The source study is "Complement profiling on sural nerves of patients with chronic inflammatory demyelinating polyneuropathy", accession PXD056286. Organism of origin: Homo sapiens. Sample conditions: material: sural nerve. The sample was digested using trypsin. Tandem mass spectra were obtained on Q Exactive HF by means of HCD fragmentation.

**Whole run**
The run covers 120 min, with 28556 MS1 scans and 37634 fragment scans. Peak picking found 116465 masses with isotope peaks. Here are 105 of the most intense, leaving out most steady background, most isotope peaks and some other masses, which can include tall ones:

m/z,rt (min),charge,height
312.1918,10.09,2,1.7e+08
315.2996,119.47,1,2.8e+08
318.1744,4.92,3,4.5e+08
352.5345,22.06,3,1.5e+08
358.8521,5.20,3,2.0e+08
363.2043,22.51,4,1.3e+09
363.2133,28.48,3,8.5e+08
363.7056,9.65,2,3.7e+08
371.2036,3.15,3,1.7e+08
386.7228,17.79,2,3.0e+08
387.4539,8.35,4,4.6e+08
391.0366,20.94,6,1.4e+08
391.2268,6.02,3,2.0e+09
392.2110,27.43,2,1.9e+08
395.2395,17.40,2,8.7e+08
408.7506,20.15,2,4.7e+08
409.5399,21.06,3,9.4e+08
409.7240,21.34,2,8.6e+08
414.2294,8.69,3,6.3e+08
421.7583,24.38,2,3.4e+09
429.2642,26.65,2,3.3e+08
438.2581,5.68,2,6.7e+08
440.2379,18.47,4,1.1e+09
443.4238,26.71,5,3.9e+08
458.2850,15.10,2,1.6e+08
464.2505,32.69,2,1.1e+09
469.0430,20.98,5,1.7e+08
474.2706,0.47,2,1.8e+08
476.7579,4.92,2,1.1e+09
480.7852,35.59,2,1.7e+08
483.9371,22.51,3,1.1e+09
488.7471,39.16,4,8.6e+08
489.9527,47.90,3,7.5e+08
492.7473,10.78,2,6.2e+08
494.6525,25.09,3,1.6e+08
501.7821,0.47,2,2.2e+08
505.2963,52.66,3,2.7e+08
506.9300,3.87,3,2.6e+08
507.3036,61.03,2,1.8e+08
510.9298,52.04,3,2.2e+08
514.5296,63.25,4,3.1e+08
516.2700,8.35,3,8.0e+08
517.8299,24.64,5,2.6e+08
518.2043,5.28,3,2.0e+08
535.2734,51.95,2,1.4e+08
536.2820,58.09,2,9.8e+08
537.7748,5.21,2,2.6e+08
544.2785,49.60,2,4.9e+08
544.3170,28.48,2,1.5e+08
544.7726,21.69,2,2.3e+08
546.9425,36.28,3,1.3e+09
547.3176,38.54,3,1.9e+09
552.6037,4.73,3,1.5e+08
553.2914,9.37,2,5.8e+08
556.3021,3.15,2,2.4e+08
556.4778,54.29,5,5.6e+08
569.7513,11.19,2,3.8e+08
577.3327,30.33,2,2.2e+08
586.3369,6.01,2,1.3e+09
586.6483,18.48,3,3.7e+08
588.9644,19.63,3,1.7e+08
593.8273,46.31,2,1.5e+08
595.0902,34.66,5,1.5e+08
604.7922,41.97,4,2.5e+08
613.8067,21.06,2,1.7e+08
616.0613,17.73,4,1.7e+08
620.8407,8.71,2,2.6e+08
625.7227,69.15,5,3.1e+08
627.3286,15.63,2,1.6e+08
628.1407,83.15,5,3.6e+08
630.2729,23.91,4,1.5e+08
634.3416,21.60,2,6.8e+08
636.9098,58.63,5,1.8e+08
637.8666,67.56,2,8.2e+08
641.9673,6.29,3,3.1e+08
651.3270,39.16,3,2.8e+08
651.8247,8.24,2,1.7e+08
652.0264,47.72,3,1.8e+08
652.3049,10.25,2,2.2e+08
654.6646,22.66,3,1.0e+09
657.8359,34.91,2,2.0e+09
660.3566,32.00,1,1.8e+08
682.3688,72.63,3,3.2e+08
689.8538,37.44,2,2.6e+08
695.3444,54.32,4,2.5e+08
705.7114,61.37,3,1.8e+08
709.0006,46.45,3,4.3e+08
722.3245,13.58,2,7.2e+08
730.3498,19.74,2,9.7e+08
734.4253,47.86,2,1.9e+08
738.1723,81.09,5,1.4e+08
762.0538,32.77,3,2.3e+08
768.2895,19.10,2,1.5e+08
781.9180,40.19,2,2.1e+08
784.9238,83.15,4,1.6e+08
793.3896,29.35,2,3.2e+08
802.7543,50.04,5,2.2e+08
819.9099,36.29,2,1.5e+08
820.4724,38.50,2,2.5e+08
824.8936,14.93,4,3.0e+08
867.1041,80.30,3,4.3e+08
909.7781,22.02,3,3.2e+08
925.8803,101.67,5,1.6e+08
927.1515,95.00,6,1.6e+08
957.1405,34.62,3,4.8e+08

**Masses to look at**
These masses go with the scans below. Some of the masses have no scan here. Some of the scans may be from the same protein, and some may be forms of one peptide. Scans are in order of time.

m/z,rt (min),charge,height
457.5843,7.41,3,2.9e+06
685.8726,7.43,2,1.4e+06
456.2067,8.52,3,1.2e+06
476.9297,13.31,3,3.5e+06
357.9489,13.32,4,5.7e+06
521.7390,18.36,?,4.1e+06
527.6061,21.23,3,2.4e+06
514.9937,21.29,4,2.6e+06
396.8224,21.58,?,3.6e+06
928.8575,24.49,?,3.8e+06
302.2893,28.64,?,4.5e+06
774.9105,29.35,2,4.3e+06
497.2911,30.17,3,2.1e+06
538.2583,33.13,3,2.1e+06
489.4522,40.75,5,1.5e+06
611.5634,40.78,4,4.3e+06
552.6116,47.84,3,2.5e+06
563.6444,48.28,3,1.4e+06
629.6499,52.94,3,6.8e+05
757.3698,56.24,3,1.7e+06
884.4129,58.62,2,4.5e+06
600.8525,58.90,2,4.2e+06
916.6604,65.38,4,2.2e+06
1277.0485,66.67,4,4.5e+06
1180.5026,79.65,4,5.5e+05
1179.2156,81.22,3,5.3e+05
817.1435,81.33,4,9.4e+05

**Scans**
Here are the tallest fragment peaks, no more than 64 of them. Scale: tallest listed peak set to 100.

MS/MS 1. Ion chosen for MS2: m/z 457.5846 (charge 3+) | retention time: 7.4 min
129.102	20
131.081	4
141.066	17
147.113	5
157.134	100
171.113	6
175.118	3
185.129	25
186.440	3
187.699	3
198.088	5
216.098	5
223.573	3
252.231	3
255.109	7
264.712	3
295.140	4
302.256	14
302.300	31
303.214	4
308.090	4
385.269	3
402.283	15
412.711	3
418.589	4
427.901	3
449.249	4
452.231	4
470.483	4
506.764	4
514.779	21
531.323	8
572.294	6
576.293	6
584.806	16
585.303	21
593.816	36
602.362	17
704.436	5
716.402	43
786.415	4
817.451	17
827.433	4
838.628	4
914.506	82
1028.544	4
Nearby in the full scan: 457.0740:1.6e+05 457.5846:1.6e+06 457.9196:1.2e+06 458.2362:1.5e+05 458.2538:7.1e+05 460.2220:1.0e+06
Best match: ALGTNPTNAEVRK (confidence 0.99)
From: Myosin light chain 1/3, skeletal muscle isoform (MYL1, P05976)
Fragment ions:
147.113,y1
303.214,y2
402.283,y3
531.323,y4
602.362,y5
716.402,y6
817.451,y7
914.506,y8
1028.544,y9
514.779,y9(2+)
593.816,y11(2+)
185.129,b2
129.102,y1-H2O
449.249,y8-NH3(2+)
584.806,y11-H2O(2+)
585.303,y11-NH3(2+)
157.134,a2
171.113,internal LG
198.088,internal TN-H2O
216.098,internal TN

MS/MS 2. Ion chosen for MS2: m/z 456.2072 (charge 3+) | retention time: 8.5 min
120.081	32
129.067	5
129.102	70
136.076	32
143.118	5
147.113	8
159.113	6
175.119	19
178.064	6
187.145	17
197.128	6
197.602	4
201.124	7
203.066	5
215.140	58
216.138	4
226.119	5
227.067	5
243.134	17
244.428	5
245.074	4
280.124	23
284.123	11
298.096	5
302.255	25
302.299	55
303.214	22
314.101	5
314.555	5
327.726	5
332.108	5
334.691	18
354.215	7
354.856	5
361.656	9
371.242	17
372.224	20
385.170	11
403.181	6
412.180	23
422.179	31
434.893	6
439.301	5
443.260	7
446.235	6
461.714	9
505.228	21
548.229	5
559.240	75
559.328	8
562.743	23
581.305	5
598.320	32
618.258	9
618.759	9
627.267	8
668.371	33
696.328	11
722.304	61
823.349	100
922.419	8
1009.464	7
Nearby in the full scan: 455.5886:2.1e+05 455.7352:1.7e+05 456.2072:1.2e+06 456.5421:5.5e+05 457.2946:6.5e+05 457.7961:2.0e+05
Best match: LEDSVTYHC(cam)SR (confidence 0.99)
From: Complement factor B (CFB, P00751)
Fragment ions:
175.119,y1
422.179,y3
559.240,y4
280.124,y4(2+)
722.304,y5
361.656,y5(2+)
823.349,y6
412.180,y6(2+)
922.419,y7
461.714,y7(2+)
505.228,y8(2+)
562.743,y9(2+)
627.267,y10(2+)
243.134,b2
618.258,y10-H2O(2+)
215.140,a2
201.124,internal VT
203.066,internal DS
227.067,internal ED-H2O
245.074,internal ED
298.096,internal HC(cam)
332.108,internal EDS
403.181,internal DSVT
136.076,immonium Y
618.759,y10-H2O(2+)+i

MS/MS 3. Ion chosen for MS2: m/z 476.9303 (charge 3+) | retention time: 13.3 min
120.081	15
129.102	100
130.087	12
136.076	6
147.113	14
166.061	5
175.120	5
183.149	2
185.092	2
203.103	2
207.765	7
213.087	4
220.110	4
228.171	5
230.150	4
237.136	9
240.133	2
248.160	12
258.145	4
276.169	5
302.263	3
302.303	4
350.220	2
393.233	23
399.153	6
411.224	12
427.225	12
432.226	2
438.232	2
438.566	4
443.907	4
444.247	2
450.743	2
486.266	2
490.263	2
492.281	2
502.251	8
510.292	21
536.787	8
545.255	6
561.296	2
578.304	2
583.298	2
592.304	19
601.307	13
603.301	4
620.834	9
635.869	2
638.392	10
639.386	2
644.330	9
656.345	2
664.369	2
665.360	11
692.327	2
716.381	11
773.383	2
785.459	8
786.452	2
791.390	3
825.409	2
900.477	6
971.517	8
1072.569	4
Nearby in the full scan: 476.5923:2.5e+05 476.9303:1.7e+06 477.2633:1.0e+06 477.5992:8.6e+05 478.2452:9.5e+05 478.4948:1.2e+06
Best match: VKETADFKVYTK (confidence 0.99)
From: Filamin-A (FLNA, P21333)
Fragment ions:
147.113,y1
248.160,y2
411.224,y3
510.292,y4
638.392,y5
785.459,y6
393.233,y6(2+)
900.477,y7
450.743,y7(2+)
971.517,y8
486.266,y8(2+)
1072.569,y9
536.787,y9(2+)
601.307,y10(2+)
665.360,y11(2+)
443.907,y11(3+)
228.171,b2
644.330,b6
791.390,b7
129.102,y1-H2O
130.087,y1-NH3
230.150,y2-H2O
492.281,y4-H2O
592.304,y10-H2O(2+)
656.345,y11-H2O(2+)
773.383,b7-H2O
240.133,internal KE-H2O
258.145,internal KE
276.169,internal FK
490.263,internal DFKV
120.081,immonium F
136.076,immonium Y

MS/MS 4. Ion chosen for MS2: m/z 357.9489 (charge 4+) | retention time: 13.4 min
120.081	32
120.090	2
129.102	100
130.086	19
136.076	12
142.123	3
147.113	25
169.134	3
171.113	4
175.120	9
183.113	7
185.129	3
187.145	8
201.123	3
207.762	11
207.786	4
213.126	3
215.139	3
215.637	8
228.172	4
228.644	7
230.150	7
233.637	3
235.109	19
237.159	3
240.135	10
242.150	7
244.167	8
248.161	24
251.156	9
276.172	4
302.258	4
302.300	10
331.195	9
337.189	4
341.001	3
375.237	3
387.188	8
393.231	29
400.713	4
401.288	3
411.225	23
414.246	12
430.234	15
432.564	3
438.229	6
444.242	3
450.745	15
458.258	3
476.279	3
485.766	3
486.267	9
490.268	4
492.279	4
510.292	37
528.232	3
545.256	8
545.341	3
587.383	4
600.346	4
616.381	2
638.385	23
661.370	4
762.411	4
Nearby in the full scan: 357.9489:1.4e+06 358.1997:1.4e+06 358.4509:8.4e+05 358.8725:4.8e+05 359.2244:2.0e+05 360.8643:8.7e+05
The same neutral mass as scan 3, in a different charge state and at about the same time. Shared peaks include scan 3's y1, y2, y3, y4, y5, y6(2+), y7(2+) and y8(2+).
Best match: VKETADFKVYTK (confidence 0.99)
From: Filamin-A (FLNA, P21333)
Fragment ions:
147.113,y1
248.161,y2
411.225,y3
510.292,y4
638.385,y5
393.231,y6(2+)
450.745,y7(2+)
486.267,y8(2+)
228.172,b2
458.258,b4
129.102,y1-H2O
130.086,y1-NH3
230.150,y2-H2O
492.279,y4-H2O
387.188,b7-H2O(2+)
276.172,internal FK
375.237,internal FKV
490.268,internal DFKV
120.081,immonium F
136.076,immonium Y

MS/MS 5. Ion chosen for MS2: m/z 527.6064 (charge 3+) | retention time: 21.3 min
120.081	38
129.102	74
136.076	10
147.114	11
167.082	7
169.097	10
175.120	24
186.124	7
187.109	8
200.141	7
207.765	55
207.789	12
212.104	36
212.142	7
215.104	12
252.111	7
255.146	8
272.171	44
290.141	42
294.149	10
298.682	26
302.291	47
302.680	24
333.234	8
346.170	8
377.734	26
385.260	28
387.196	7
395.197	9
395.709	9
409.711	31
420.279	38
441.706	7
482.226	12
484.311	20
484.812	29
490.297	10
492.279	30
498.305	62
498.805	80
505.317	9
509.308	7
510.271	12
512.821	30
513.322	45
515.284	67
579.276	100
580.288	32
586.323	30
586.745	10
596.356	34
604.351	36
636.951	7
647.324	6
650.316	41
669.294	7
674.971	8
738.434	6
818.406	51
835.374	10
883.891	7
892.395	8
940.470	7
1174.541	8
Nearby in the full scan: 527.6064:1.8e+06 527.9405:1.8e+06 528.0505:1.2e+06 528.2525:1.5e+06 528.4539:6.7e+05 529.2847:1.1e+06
Best match: M(ox)QKEITALAPSTM(ox)K (confidence 0.99)
From: Actin, cytoplasmic 2 (ACTG1, P63261) (or a close relative)
Fragment ions:
147.114,y1
294.149,y2
395.197,y3
482.226,y4
579.276,y5
290.141,y5(2+)
650.316,y6
818.406,b7
409.711,b7(2+)
129.102,y1-H2O
515.284,y5-CH4SO
212.104,b2-CH4SO

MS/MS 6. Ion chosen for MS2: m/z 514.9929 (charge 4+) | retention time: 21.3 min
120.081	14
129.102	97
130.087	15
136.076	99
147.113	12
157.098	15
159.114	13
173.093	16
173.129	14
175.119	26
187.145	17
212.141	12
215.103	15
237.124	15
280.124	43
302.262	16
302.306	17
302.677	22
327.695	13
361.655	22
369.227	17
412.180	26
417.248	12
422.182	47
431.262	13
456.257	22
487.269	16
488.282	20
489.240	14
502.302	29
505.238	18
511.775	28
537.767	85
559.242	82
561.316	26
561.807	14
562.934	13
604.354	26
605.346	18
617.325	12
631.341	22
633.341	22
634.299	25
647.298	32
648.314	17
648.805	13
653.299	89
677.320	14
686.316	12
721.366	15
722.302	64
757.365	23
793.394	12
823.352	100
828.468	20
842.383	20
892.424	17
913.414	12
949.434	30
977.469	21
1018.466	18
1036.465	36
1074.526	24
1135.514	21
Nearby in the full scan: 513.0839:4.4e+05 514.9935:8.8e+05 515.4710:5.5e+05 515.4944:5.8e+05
Against scan 2, this peptide measures about 690.34 Da heavier. The peaks in common include scan 2's y1, y3, y4, y4(2+), y5, y5(2+), y6 and y6(2+).
Best match: VGSQYRLEDSVTYHC(cam)SR (confidence 0.99)
From: Complement factor B (CFB, P00751)
Fragment ions:
175.119,y1
422.182,y3
559.242,y4
280.124,y4(2+)
722.302,y5
361.655,y5(2+)
823.352,y6
412.180,y6(2+)
634.299,y15(3+)
653.299,y16(3+)
157.098,b2
129.102,a2
561.316,internal QYRL
136.076,immonium Y

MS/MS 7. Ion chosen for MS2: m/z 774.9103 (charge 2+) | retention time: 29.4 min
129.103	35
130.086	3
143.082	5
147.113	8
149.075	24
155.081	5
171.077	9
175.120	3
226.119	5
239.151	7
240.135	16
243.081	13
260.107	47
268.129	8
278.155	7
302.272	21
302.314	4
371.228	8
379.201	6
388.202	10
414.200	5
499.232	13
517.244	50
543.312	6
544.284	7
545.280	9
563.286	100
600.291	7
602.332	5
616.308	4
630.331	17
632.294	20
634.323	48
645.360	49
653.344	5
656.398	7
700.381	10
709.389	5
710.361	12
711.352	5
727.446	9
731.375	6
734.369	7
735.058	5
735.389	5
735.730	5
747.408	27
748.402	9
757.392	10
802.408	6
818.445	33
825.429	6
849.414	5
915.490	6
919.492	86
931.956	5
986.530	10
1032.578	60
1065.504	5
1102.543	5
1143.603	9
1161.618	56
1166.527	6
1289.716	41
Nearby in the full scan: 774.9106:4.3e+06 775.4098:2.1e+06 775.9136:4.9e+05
Best match: MQKEITALAPSTMK (confidence 0.99)
From: Actin, cytoplasmic 2 (ACTG1, P63261) (or a close relative)
Fragment ions:
147.113,y1
278.155,y2
379.201,y3
563.286,y5
634.323,y6
747.408,y7
818.445,y8
919.492,y9
1032.578,y10
1161.618,y11
1289.716,y12
645.360,y12(2+)
709.389,y13(2+)
260.107,b2
388.202,b3
517.244,b4
630.331,b5
731.375,b6
802.408,b7
915.490,b8
986.530,b9
129.103,y1-H2O
130.086,y1-NH3
545.280,y5-H2O
616.308,y6-H2O
1143.603,y11-H2O
700.381,y13-H2O(2+)
243.081,b2-NH3
499.232,b4-H2O
602.332,a5
371.228,internal KEI

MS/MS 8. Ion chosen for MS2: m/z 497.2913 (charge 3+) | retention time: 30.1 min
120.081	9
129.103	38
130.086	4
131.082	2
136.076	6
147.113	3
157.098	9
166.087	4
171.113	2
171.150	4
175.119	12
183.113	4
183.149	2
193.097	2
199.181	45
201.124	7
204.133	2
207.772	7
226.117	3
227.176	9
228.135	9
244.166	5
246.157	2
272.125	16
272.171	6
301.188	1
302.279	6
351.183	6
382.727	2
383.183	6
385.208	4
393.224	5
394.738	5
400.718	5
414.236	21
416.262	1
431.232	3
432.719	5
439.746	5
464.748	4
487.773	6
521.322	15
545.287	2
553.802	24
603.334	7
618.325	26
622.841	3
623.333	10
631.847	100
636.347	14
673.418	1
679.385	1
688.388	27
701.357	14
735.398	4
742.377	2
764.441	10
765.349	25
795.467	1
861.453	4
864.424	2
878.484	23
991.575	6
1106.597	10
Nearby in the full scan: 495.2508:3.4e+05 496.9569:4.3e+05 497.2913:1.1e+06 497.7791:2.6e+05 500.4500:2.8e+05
Best match: IIGVDINKDKFAR via the M+1 peak (confidence 0.90) / AVLQSHKNGVALPR (confidence 0.05)
From: Alcohol dehydrogenase class-3 (ADH5, P11766)
Fragment ions for the first candidate:
175.119,y1
246.157,y2
393.224,y3
521.322,y4
636.347,y5
764.441,y6
382.727,y6(2+)
878.484,y7
439.746,y7(2+)
991.575,y8
1106.597,y9
553.802,y9(2+)
603.334,y10(2+)
631.847,y11(2+)
688.388,y12(2+)
227.176,b2
861.453,y7-NH3
431.232,y7-NH3(2+)
487.773,y8-NH3(2+)
545.287,y9-NH3(2+)
622.841,y11-H2O(2+)
623.333,y11-NH3(2+)
679.385,y12-H2O(2+)
199.181,a2
129.103,internal GV-CO
157.098,internal GV
171.113,internal IG
228.135,internal IN
272.125,internal GVD
385.208,internal IGVD
120.081,immonium F

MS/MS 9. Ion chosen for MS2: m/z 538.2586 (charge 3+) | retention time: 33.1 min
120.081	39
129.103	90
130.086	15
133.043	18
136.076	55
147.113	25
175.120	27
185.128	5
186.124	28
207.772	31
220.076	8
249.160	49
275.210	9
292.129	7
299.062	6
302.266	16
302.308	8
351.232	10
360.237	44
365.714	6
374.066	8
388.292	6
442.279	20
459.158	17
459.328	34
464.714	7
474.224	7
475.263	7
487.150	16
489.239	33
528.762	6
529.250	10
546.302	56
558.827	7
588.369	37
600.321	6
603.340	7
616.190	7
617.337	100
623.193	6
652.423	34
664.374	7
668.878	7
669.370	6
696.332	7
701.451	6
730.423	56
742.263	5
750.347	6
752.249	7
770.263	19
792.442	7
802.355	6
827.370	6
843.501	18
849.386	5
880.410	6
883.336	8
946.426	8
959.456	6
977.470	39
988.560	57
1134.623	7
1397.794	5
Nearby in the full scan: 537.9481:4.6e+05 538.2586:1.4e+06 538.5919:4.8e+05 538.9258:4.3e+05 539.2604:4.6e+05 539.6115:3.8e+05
Best match: C(cam)SC(cam)ASGFLLAADGKR (confidence 0.99)
From: Fibulin-2 (FBLN2, P98095)
Fragment ions:
175.120,y1
360.237,y3
475.263,y4
546.302,y5
617.337,y6
730.423,y7
365.714,y7(2+)
843.501,y8
1134.623,y11
603.340,y12(2+)
623.193,b6
770.263,b7
883.336,b8
600.321,y6-NH3
752.249,b7-H2O
133.043,a1
220.076,a2
742.263,a7
292.129,internal SGF
120.081,immonium F

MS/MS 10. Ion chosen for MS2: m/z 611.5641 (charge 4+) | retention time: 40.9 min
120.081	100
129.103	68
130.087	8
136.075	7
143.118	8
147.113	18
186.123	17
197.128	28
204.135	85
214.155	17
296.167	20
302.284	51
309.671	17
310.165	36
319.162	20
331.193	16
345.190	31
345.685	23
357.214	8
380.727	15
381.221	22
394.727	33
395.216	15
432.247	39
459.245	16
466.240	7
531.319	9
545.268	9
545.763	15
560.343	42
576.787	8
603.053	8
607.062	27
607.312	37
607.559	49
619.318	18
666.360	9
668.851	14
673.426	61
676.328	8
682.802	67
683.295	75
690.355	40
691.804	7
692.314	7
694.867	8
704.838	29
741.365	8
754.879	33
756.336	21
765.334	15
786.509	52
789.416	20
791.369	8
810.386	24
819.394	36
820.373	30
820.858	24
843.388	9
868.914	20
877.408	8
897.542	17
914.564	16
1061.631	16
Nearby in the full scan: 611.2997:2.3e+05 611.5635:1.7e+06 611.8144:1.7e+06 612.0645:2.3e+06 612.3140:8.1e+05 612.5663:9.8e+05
Best match: QLKEHAVEGDC(cam)DFQLLKLDGK (confidence 0.99)
From: Alpha-2-HS-glycoprotein (AHSG, P02765)
Fragment ions:
147.113,y1
204.135,y2
319.162,y3
432.247,y4
560.343,y5
673.426,y6
786.509,y7
914.564,y8
1061.631,y9
531.319,y9(2+)
668.851,y11(2+)
754.879,y13(2+)
819.394,y14(2+)
691.804,b12(2+)
765.334,b13(2+)
129.103,y1-H2O
130.087,y1-NH3
186.123,y2-H2O
897.542,y8-NH3
810.386,y14-H2O(2+)
619.318,b5-NH3
309.671,b5-H2O(2+)
310.165,b5-NH3(2+)
690.355,b6-NH3
345.190,b6-H2O(2+)
345.685,b6-NH3(2+)
789.416,b7-NH3
394.727,b7-H2O(2+)
395.216,b7-NH3(2+)
459.245,b8-H2O(2+)
545.268,b10-H2O(2+)
545.763,b10-NH3(2+)
682.802,b12-H2O(2+)
683.295,b12-NH3(2+)
756.336,b13-H2O(2+)
820.373,b14-H2O(2+)
820.858,b14-NH3(2+)
877.408,b15-NH3(2+)
214.155,a2
607.062,prec-H2O(4+)
607.312,prec-NH3(4+)
357.214,internal KLD
466.240,internal KEHA
120.081,immonium F
607.559,prec-NH3(4+)+i

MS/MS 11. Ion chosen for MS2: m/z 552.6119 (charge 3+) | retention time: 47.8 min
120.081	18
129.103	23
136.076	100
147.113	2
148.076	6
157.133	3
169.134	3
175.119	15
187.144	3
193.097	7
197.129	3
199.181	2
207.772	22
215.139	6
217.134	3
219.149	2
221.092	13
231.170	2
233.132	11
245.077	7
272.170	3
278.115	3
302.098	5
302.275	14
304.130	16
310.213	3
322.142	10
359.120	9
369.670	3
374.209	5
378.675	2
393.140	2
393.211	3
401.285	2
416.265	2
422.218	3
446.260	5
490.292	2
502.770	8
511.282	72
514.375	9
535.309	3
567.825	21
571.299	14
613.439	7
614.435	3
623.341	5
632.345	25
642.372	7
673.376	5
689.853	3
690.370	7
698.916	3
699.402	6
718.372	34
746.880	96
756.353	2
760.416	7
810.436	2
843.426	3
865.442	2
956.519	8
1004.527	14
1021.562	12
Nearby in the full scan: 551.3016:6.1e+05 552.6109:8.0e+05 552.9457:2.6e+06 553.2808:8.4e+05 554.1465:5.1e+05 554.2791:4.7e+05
Best match: YGGDEIPFSPYRVR (confidence 0.99)
From: Filamin-A (FLNA, P21333)
Fragment ions:
175.119,y1
1021.562,y8
511.282,y8(2+)
567.825,y9(2+)
632.345,y10(2+)
689.853,y11(2+)
718.372,y12(2+)
746.880,y13(2+)
221.092,b2
278.115,b3
393.140,b4
673.376,y5-NH3
760.416,y6-NH3
1004.527,y8-NH3
502.770,y8-NH3(2+)
623.341,y10-H2O(2+)
193.097,a2
245.077,internal DE
302.098,internal GDE
359.120,internal GGDE
120.081,immonium F
136.076,immonium Y

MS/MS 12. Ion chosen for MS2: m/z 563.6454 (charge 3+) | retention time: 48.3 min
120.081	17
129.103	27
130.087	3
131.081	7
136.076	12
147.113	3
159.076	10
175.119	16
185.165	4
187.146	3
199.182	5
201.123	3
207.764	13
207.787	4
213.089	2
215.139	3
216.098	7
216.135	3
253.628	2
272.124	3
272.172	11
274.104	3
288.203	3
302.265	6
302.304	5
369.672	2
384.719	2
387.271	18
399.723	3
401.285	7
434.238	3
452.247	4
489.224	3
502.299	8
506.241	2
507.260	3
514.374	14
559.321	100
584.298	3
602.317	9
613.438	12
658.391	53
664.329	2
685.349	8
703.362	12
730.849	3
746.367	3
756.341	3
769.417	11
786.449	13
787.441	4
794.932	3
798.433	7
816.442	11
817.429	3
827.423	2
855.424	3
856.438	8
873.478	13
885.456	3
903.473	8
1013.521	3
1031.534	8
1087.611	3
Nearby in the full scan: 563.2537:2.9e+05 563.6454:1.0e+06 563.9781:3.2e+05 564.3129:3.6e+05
Best match: TGDSKITLSQVGDVLR (confidence 0.99)
From: Myosin light chain 1/3, skeletal muscle isoform (MYL1, P05976)
Fragment ions:
175.119,y1
288.203,y2
387.271,y3
502.299,y4
559.321,y5
658.391,y6
786.449,y7
873.478,y8
1087.611,y10
159.076,b2
274.104,b3
602.317,b6
703.362,b7
816.442,b8
903.473,b9
452.247,b9(2+)
1031.534,b10
769.417,y7-NH3
384.719,y7-H2O(2+)
584.298,b6-H2O
685.349,b7-H2O
798.433,b8-H2O
399.723,b8-H2O(2+)
1013.521,b10-H2O
131.081,a2
187.146,internal IT-CO
201.123,internal LS
215.139,internal IT
216.098,internal SQ
216.135,internal SK
272.124,internal VGD

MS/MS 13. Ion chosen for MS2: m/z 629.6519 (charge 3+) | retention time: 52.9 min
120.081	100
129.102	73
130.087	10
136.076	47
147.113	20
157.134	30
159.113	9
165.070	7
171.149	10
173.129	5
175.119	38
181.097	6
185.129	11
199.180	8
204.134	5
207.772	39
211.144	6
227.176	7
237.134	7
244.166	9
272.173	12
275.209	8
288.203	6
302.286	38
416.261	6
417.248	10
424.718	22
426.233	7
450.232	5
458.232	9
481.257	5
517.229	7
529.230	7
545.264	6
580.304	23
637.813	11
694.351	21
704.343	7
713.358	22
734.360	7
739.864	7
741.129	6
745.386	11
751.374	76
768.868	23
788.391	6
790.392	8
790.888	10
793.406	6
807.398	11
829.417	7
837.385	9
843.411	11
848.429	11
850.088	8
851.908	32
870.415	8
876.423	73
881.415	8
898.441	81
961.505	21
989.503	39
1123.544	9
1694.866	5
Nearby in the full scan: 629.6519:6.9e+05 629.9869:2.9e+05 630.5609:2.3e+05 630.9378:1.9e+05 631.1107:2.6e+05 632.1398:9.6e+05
Best match: ALQERDYIFGNYIER (confidence 0.99)
From: Inter-alpha-trypsin inhibitor heavy chain H3 (ITIH3, Q06033)
Fragment ions:
175.119,y1
417.248,y3
580.304,y4
694.351,y5
751.374,y6
898.441,y7
851.908,y13(2+)
185.129,b2
713.358,b6
876.423,b7
989.503,b8
881.415,y7-NH3
157.134,a2
848.429,a7
961.505,a8
120.081,immonium F
136.076,immonium Y

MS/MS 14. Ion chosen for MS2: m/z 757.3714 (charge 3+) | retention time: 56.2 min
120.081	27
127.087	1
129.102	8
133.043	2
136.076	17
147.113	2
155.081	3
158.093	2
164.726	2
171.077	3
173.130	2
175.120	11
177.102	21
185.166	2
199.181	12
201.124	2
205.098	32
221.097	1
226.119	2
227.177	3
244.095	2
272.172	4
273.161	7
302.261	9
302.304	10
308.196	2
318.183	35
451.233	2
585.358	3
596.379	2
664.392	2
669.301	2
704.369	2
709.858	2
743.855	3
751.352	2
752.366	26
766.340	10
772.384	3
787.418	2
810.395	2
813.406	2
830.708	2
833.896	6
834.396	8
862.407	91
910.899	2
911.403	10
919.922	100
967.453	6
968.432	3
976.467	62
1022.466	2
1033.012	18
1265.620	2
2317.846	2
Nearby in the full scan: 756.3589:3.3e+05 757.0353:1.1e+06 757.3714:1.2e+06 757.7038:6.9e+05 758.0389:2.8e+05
Best match: GFLIDGYPREVQQGEEFER via the M+1 peak (confidence 0.99)
From: Adenylate kinase isoenzyme 1 (AK1, P00568)
Fragment ions:
175.120,y1
451.233,y3
226.119,y3(2+)
766.340,y6
1022.466,y8
752.366,y12(2+)
833.896,y13(2+)
862.407,y14(2+)
919.922,y15(2+)
976.467,y16(2+)
1033.012,y17(2+)
205.098,b2
318.183,b3
158.093,y1-NH3
743.855,y12-NH3(2+)
911.403,y15-NH3(2+)
967.453,y16-H2O(2+)
772.384,b14-NH3(2+)
177.102,a2
199.181,internal LI-CO
227.177,internal LI
120.081,immonium F
136.076,immonium Y
834.396,y13(2+)+i

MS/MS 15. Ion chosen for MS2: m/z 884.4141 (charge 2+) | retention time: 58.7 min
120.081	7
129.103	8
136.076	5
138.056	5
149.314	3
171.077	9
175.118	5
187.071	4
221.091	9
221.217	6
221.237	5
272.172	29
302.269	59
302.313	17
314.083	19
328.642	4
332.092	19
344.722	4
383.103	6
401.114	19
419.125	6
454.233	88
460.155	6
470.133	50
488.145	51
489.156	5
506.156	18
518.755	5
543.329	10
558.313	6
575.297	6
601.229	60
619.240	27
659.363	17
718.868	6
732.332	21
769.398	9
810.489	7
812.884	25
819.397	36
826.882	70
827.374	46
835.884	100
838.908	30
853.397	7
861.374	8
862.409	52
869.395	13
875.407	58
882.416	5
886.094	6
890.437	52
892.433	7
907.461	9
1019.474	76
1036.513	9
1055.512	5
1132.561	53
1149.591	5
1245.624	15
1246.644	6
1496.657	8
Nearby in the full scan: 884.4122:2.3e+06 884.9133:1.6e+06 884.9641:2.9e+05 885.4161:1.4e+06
Best match: C(pyrocam)STSSLLEAC(cam)TFRRP (confidence 0.75)
From: Serotransferrin (TF, P02787), if the peptide is right
Fragment ions:
272.172,y2
907.461,y7
454.233,y7(2+)
1036.513,y8
518.755,y8(2+)
1149.591,y9
575.297,y9(2+)
718.868,y12(2+)
769.398,y13(2+)
332.092,b3
419.125,b4
506.156,b5
619.240,b6
732.332,b7
861.374,b8
1496.657,b13
826.882,b14(2+)
558.313,y4-NH3
659.363,y5-NH3
819.397,y6-NH3
890.437,y7-NH3
1019.474,y8-NH3
1132.561,y9-NH3
314.083,b3-H2O
401.114,b4-H2O
488.145,b5-H2O
601.229,b6-H2O
875.407,prec-H2O(2+)
120.081,immonium F

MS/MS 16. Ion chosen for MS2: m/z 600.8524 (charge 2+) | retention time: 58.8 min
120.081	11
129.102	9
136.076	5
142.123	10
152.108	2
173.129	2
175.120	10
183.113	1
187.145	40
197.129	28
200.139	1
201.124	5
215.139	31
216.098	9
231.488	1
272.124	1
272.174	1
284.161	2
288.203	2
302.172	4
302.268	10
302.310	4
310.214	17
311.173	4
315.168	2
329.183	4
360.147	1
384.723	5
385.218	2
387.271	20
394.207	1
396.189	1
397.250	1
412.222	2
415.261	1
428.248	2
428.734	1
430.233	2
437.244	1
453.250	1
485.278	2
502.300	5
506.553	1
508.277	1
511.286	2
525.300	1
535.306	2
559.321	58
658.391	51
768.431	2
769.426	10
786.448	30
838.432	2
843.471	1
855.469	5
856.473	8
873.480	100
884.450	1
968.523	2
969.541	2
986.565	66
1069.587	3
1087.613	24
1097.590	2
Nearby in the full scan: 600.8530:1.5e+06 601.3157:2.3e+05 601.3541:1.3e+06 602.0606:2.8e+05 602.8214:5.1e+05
Compared with scan 12, this peptide measures about 488.22 Da lighter. The peaks in common include that scan's y2, y3, y4, y5, y6, y7, y8 and y10. Shifted by that mass: scan 12's b7 to 215.139 (b2 here).
Best match: ITLSQVGDVLR (confidence 0.99)
From: Myosin light chain 1/3, skeletal muscle isoform (MYL1, P05976)
Fragment ions:
175.120,y1
288.203,y2
387.271,y3
502.300,y4
559.321,y5
658.391,y6
786.448,y7
873.480,y8
437.244,y8(2+)
986.565,y9
1087.613,y10
215.139,b2
768.431,y7-H2O
769.426,y7-NH3
384.723,y7-H2O(2+)
385.218,y7-NH3(2+)
855.469,y8-H2O
428.734,y8-NH3(2+)
969.541,y9-NH3
535.306,y10-H2O(2+)
197.129,b2-H2O
310.214,b3-H2O
397.250,b4-H2O
525.300,b5-H2O
187.145,a2
173.129,internal LS-CO
183.113,internal LS-H2O
201.124,internal LS
216.098,internal SQ
272.124,internal VGD
284.161,internal TLS-H2O
302.172,internal TLS
311.173,internal LSQ-H2O
315.168,internal SQV
329.183,internal LSQ
430.233,internal TLSQ

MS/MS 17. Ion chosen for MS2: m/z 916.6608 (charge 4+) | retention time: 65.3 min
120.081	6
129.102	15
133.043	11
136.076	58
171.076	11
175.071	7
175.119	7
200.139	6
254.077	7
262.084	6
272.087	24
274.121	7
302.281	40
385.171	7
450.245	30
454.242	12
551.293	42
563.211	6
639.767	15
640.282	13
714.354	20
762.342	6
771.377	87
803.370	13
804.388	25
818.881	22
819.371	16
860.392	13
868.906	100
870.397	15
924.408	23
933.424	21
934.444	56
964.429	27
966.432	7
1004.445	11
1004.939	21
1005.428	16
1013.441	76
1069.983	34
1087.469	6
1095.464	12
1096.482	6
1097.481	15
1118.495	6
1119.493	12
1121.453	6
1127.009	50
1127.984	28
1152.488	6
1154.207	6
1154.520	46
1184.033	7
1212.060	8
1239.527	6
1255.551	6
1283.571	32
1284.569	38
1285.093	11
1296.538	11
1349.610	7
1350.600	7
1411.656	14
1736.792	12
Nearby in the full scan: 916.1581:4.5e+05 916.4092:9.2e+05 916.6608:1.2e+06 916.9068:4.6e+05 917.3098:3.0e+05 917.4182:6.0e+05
Best match: DSSLC(cam)KLC(cam)MGSGLNLC(cam)EPNNKEGYYGYTGAFR via the M+2 peak (confidence 0.99)
From: Serotransferrin (TF, P02787)
Fragment ions:
175.119,y1
450.245,y4
551.293,y5
714.354,y6
771.377,y7
934.444,y8
1154.520,y10
1283.571,y11
1411.656,y12
1736.792,y15
868.906,y15(2+)
933.424,y16(2+)
1013.441,y17(2+)
1069.983,y18(2+)
1127.009,y19(2+)
1212.060,y21(2+)
1255.551,y22(2+)
1349.610,y24(2+)
563.211,b5
804.388,b7
964.429,b8
1095.464,b9
1152.488,b10
1239.527,b11
1296.538,b12
762.342,b14(2+)
818.881,b15(2+)
860.392,y15-NH3(2+)
924.408,y16-H2O(2+)
1004.445,y17-H2O(2+)
1004.939,y17-NH3(2+)
1118.495,y19-NH3(2+)
272.087,b3-H2O
385.171,b4-H2O
639.767,b12-H2O(2+)
175.071,a2
274.121,internal LC(cam)
454.242,internal PNNK
120.081,immonium F
133.043,immonium C(cam)
136.076,immonium Y
1284.569,y11+i

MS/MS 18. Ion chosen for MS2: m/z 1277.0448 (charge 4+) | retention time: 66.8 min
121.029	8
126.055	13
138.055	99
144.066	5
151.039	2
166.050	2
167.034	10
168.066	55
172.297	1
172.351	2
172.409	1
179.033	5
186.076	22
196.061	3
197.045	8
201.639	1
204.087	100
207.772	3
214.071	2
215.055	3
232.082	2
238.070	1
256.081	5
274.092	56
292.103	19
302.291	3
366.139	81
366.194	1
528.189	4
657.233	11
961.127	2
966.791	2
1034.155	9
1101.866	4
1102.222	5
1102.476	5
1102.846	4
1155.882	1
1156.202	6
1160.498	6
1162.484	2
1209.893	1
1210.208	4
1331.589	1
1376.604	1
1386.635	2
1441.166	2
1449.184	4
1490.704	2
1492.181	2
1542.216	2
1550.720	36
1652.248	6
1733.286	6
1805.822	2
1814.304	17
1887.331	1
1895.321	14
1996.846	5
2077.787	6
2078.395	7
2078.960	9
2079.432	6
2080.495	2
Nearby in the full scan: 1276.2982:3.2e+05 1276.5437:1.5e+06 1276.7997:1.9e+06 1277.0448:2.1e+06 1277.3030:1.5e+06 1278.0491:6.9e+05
Best match: unknown

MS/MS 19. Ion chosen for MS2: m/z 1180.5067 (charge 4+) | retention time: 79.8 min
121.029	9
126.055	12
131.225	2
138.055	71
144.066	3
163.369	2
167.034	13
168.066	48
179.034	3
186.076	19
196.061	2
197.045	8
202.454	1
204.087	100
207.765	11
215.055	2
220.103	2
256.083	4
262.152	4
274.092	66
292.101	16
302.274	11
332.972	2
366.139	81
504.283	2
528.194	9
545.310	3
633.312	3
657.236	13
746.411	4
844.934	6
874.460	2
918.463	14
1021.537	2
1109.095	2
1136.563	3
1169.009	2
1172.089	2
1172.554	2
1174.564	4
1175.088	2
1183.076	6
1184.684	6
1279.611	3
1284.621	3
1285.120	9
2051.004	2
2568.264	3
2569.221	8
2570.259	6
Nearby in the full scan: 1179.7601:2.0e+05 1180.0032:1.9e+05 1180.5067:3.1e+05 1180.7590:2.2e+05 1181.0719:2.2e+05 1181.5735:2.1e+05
Best match: AALAAFNAQNNGSNFQLEEISR plus an N-glycan near 2353 Da; its composition is open, taking the precursor as the M+1 isotope peak (confidence 0.90)
From: Alpha-2-HS-glycoprotein (AHSG, P02765)
Fragment ions:
262.152,y2
504.283,y4
633.312,y5
746.411,y6
874.460,y7
1021.537,y8
1279.611,y11
545.310,b6
138.055,oxonium HexNAc fragment
144.066,oxonium HexNAc fragment
168.066,oxonium HexNAc-2H2O
186.076,oxonium HexNAc-H2O
204.087,oxonium HexNAc
366.139,oxonium HexHexNAc
528.194,oxonium Hex2HexNAc
1183.076,Y0(2+)
1284.621,Y1(2+)
2568.264,Y1
1285.120,Y1(2+)+i

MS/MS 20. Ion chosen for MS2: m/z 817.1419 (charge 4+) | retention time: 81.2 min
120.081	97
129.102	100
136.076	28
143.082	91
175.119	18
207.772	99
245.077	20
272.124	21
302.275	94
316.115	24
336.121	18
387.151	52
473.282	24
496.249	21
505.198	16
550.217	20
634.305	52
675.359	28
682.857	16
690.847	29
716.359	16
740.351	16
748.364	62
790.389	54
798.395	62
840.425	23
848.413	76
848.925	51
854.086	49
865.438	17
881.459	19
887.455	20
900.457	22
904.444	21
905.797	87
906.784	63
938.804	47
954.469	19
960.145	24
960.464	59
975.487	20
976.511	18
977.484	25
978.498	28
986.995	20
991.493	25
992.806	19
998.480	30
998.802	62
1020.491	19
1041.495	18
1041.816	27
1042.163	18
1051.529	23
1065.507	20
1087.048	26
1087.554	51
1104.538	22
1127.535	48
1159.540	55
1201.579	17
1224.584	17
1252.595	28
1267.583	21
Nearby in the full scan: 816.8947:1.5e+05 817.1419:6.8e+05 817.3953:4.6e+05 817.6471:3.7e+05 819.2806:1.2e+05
Best match: AAEDYGVIKTDMFQTVDLFEGKDM(ox)AAVQR via the M+1 peak (confidence 0.80)
From: Transgelin (TAGLN, Q01995), if the peptide is right
Fragment ions:
175.119,y1
473.282,y4
991.493,y9
496.249,y9(2+)
634.305,y11(2+)
690.847,y12(2+)
748.364,y13(2+)
848.413,y15(2+)
1159.540,y20(2+)
905.797,y24(3+)
960.145,y25(3+)
998.480,y26(3+)
1041.495,y27(3+)
143.082,b2
272.124,b3
387.151,b4
550.217,b5
716.359,y13-CH4SO(2+)
977.484,y17-NH3(2+)
1127.535,y20-CH4SO(2+)
316.115,internal AED
336.121,internal DYG
120.081,immonium F
136.076,immonium Y

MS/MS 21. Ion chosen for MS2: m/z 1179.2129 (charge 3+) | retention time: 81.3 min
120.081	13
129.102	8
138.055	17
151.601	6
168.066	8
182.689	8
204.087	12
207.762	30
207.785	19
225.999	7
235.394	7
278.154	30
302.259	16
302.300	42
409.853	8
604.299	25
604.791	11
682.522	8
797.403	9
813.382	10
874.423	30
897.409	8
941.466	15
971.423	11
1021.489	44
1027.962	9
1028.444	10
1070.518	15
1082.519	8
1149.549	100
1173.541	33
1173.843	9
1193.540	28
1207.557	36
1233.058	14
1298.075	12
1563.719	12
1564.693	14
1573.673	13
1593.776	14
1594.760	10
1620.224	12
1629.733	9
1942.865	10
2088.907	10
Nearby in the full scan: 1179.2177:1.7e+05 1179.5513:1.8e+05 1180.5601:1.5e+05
Best match: FRC(cam)PEALFQPSFLGMESC(cam)GIHETTFNSIMK via the M+1 peak (confidence 0.90)
From: Actin, cytoplasmic 2 (ACTG1, P63261) (or a close relative)
Fragment ions:
278.154,y2
941.466,y8
1070.518,y9
1207.557,y10
604.299,y10(2+)
971.423,y17(2+)
1027.962,y18(2+)
1193.540,y21(2+)
874.423,b7
1021.489,b8
1149.549,b9
1593.776,b13
797.403,b13(2+)
1233.058,b21(2+)
129.102,y1-H2O
1563.719,b27-H2O(2+)
1620.224,b28-H2O(2+)
120.081,immonium F

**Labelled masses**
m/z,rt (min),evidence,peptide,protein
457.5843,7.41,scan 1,ALGTNPTNAEVRK,MYL1
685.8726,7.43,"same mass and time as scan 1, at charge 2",ALGTNPTNAEVRK,MYL1
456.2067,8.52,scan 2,LEDSVTYHC(cam)SR,CFB
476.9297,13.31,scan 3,VKETADFKVYTK,FLNA
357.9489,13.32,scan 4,VKETADFKVYTK,FLNA
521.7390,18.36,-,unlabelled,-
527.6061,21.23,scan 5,M(ox)QKEITALAPSTM(ox)K,ACTG1 (or a close relative)
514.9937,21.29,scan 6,VGSQYRLEDSVTYHC(cam)SR,CFB
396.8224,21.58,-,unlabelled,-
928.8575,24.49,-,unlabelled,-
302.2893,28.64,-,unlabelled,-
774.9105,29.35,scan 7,MQKEITALAPSTMK,ACTG1 (or a close relative)
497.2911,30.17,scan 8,IIGVDINKDKFAR via the M+1 peak,ADH5
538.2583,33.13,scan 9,C(cam)SC(cam)ASGFLLAADGKR,FBLN2
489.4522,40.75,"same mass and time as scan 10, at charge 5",QLKEHAVEGDC(cam)DFQLLKLDGK,AHSG
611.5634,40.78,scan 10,QLKEHAVEGDC(cam)DFQLLKLDGK,AHSG
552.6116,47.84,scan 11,YGGDEIPFSPYRVR,FLNA
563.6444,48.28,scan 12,TGDSKITLSQVGDVLR,MYL1
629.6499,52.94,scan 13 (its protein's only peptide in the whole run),ALQERDYIFGNYIER,ITIH3 (rests on one peptide)
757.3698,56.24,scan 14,GFLIDGYPREVQQGEEFER via the M+1 peak,AK1
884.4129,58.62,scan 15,C(pyrocam)STSSLLEAC(cam)TFRRP (uncertain),"TF, if the peptide is right"
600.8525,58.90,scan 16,ITLSQVGDVLR,MYL1
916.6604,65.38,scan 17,DSSLC(cam)KLC(cam)MGSGLNLC(cam)EPNNKEGYYGYTGAFR via the M+2 peak,TF
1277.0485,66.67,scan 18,unlabelled,-
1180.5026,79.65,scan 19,"AALAAFNAQNNGSNFQLEEISR, glycosylated (about 2353 Da of glycan, composition uncertain), taking the precursor as the M+1 isotope peak",AHSG
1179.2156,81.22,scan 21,FRC(cam)PEALFQPSFLGMESC(cam)GIHETTFNSIMK via the M+1 peak,ACTG1 (or a close relative)
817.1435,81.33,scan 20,AAEDYGVIKTDMFQTVDLFEGKDM(ox)AAVQR via the M+1 peak (uncertain),"TAGLN, if the peptide is right"

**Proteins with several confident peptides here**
- Scans 1, 12 and 16: 3 peptides of Myosin light chain 1/3, skeletal muscle isoform (MYL1, P05976). These scans cover residues 65-93 of its 194 residues.
- Scans 2 and 6: 2 peptides of Complement factor B (CFB, P00751). These scans cover residues 177-193 of its 764 residues.
- Scans 3, 4 and 11: 2 peptides of Filamin-A (FLNA, P21333). These scans cover residues 497-508 and 1622-1635 of its 2647 residues.
- Scans 5, 7 and 21: 2 peptides of Actin, cytoplasmic 2 (ACTG1, P63261). These scans cover residues 255-284 and 313-326 of its 375 residues. Each could also come from a close relative.
- Scans 10 and 19: 2 peptides of Alpha-2-HS-glycoprotein (AHSG, P02765). These scans cover residues 104-124 and 166-187 of its 367 residues.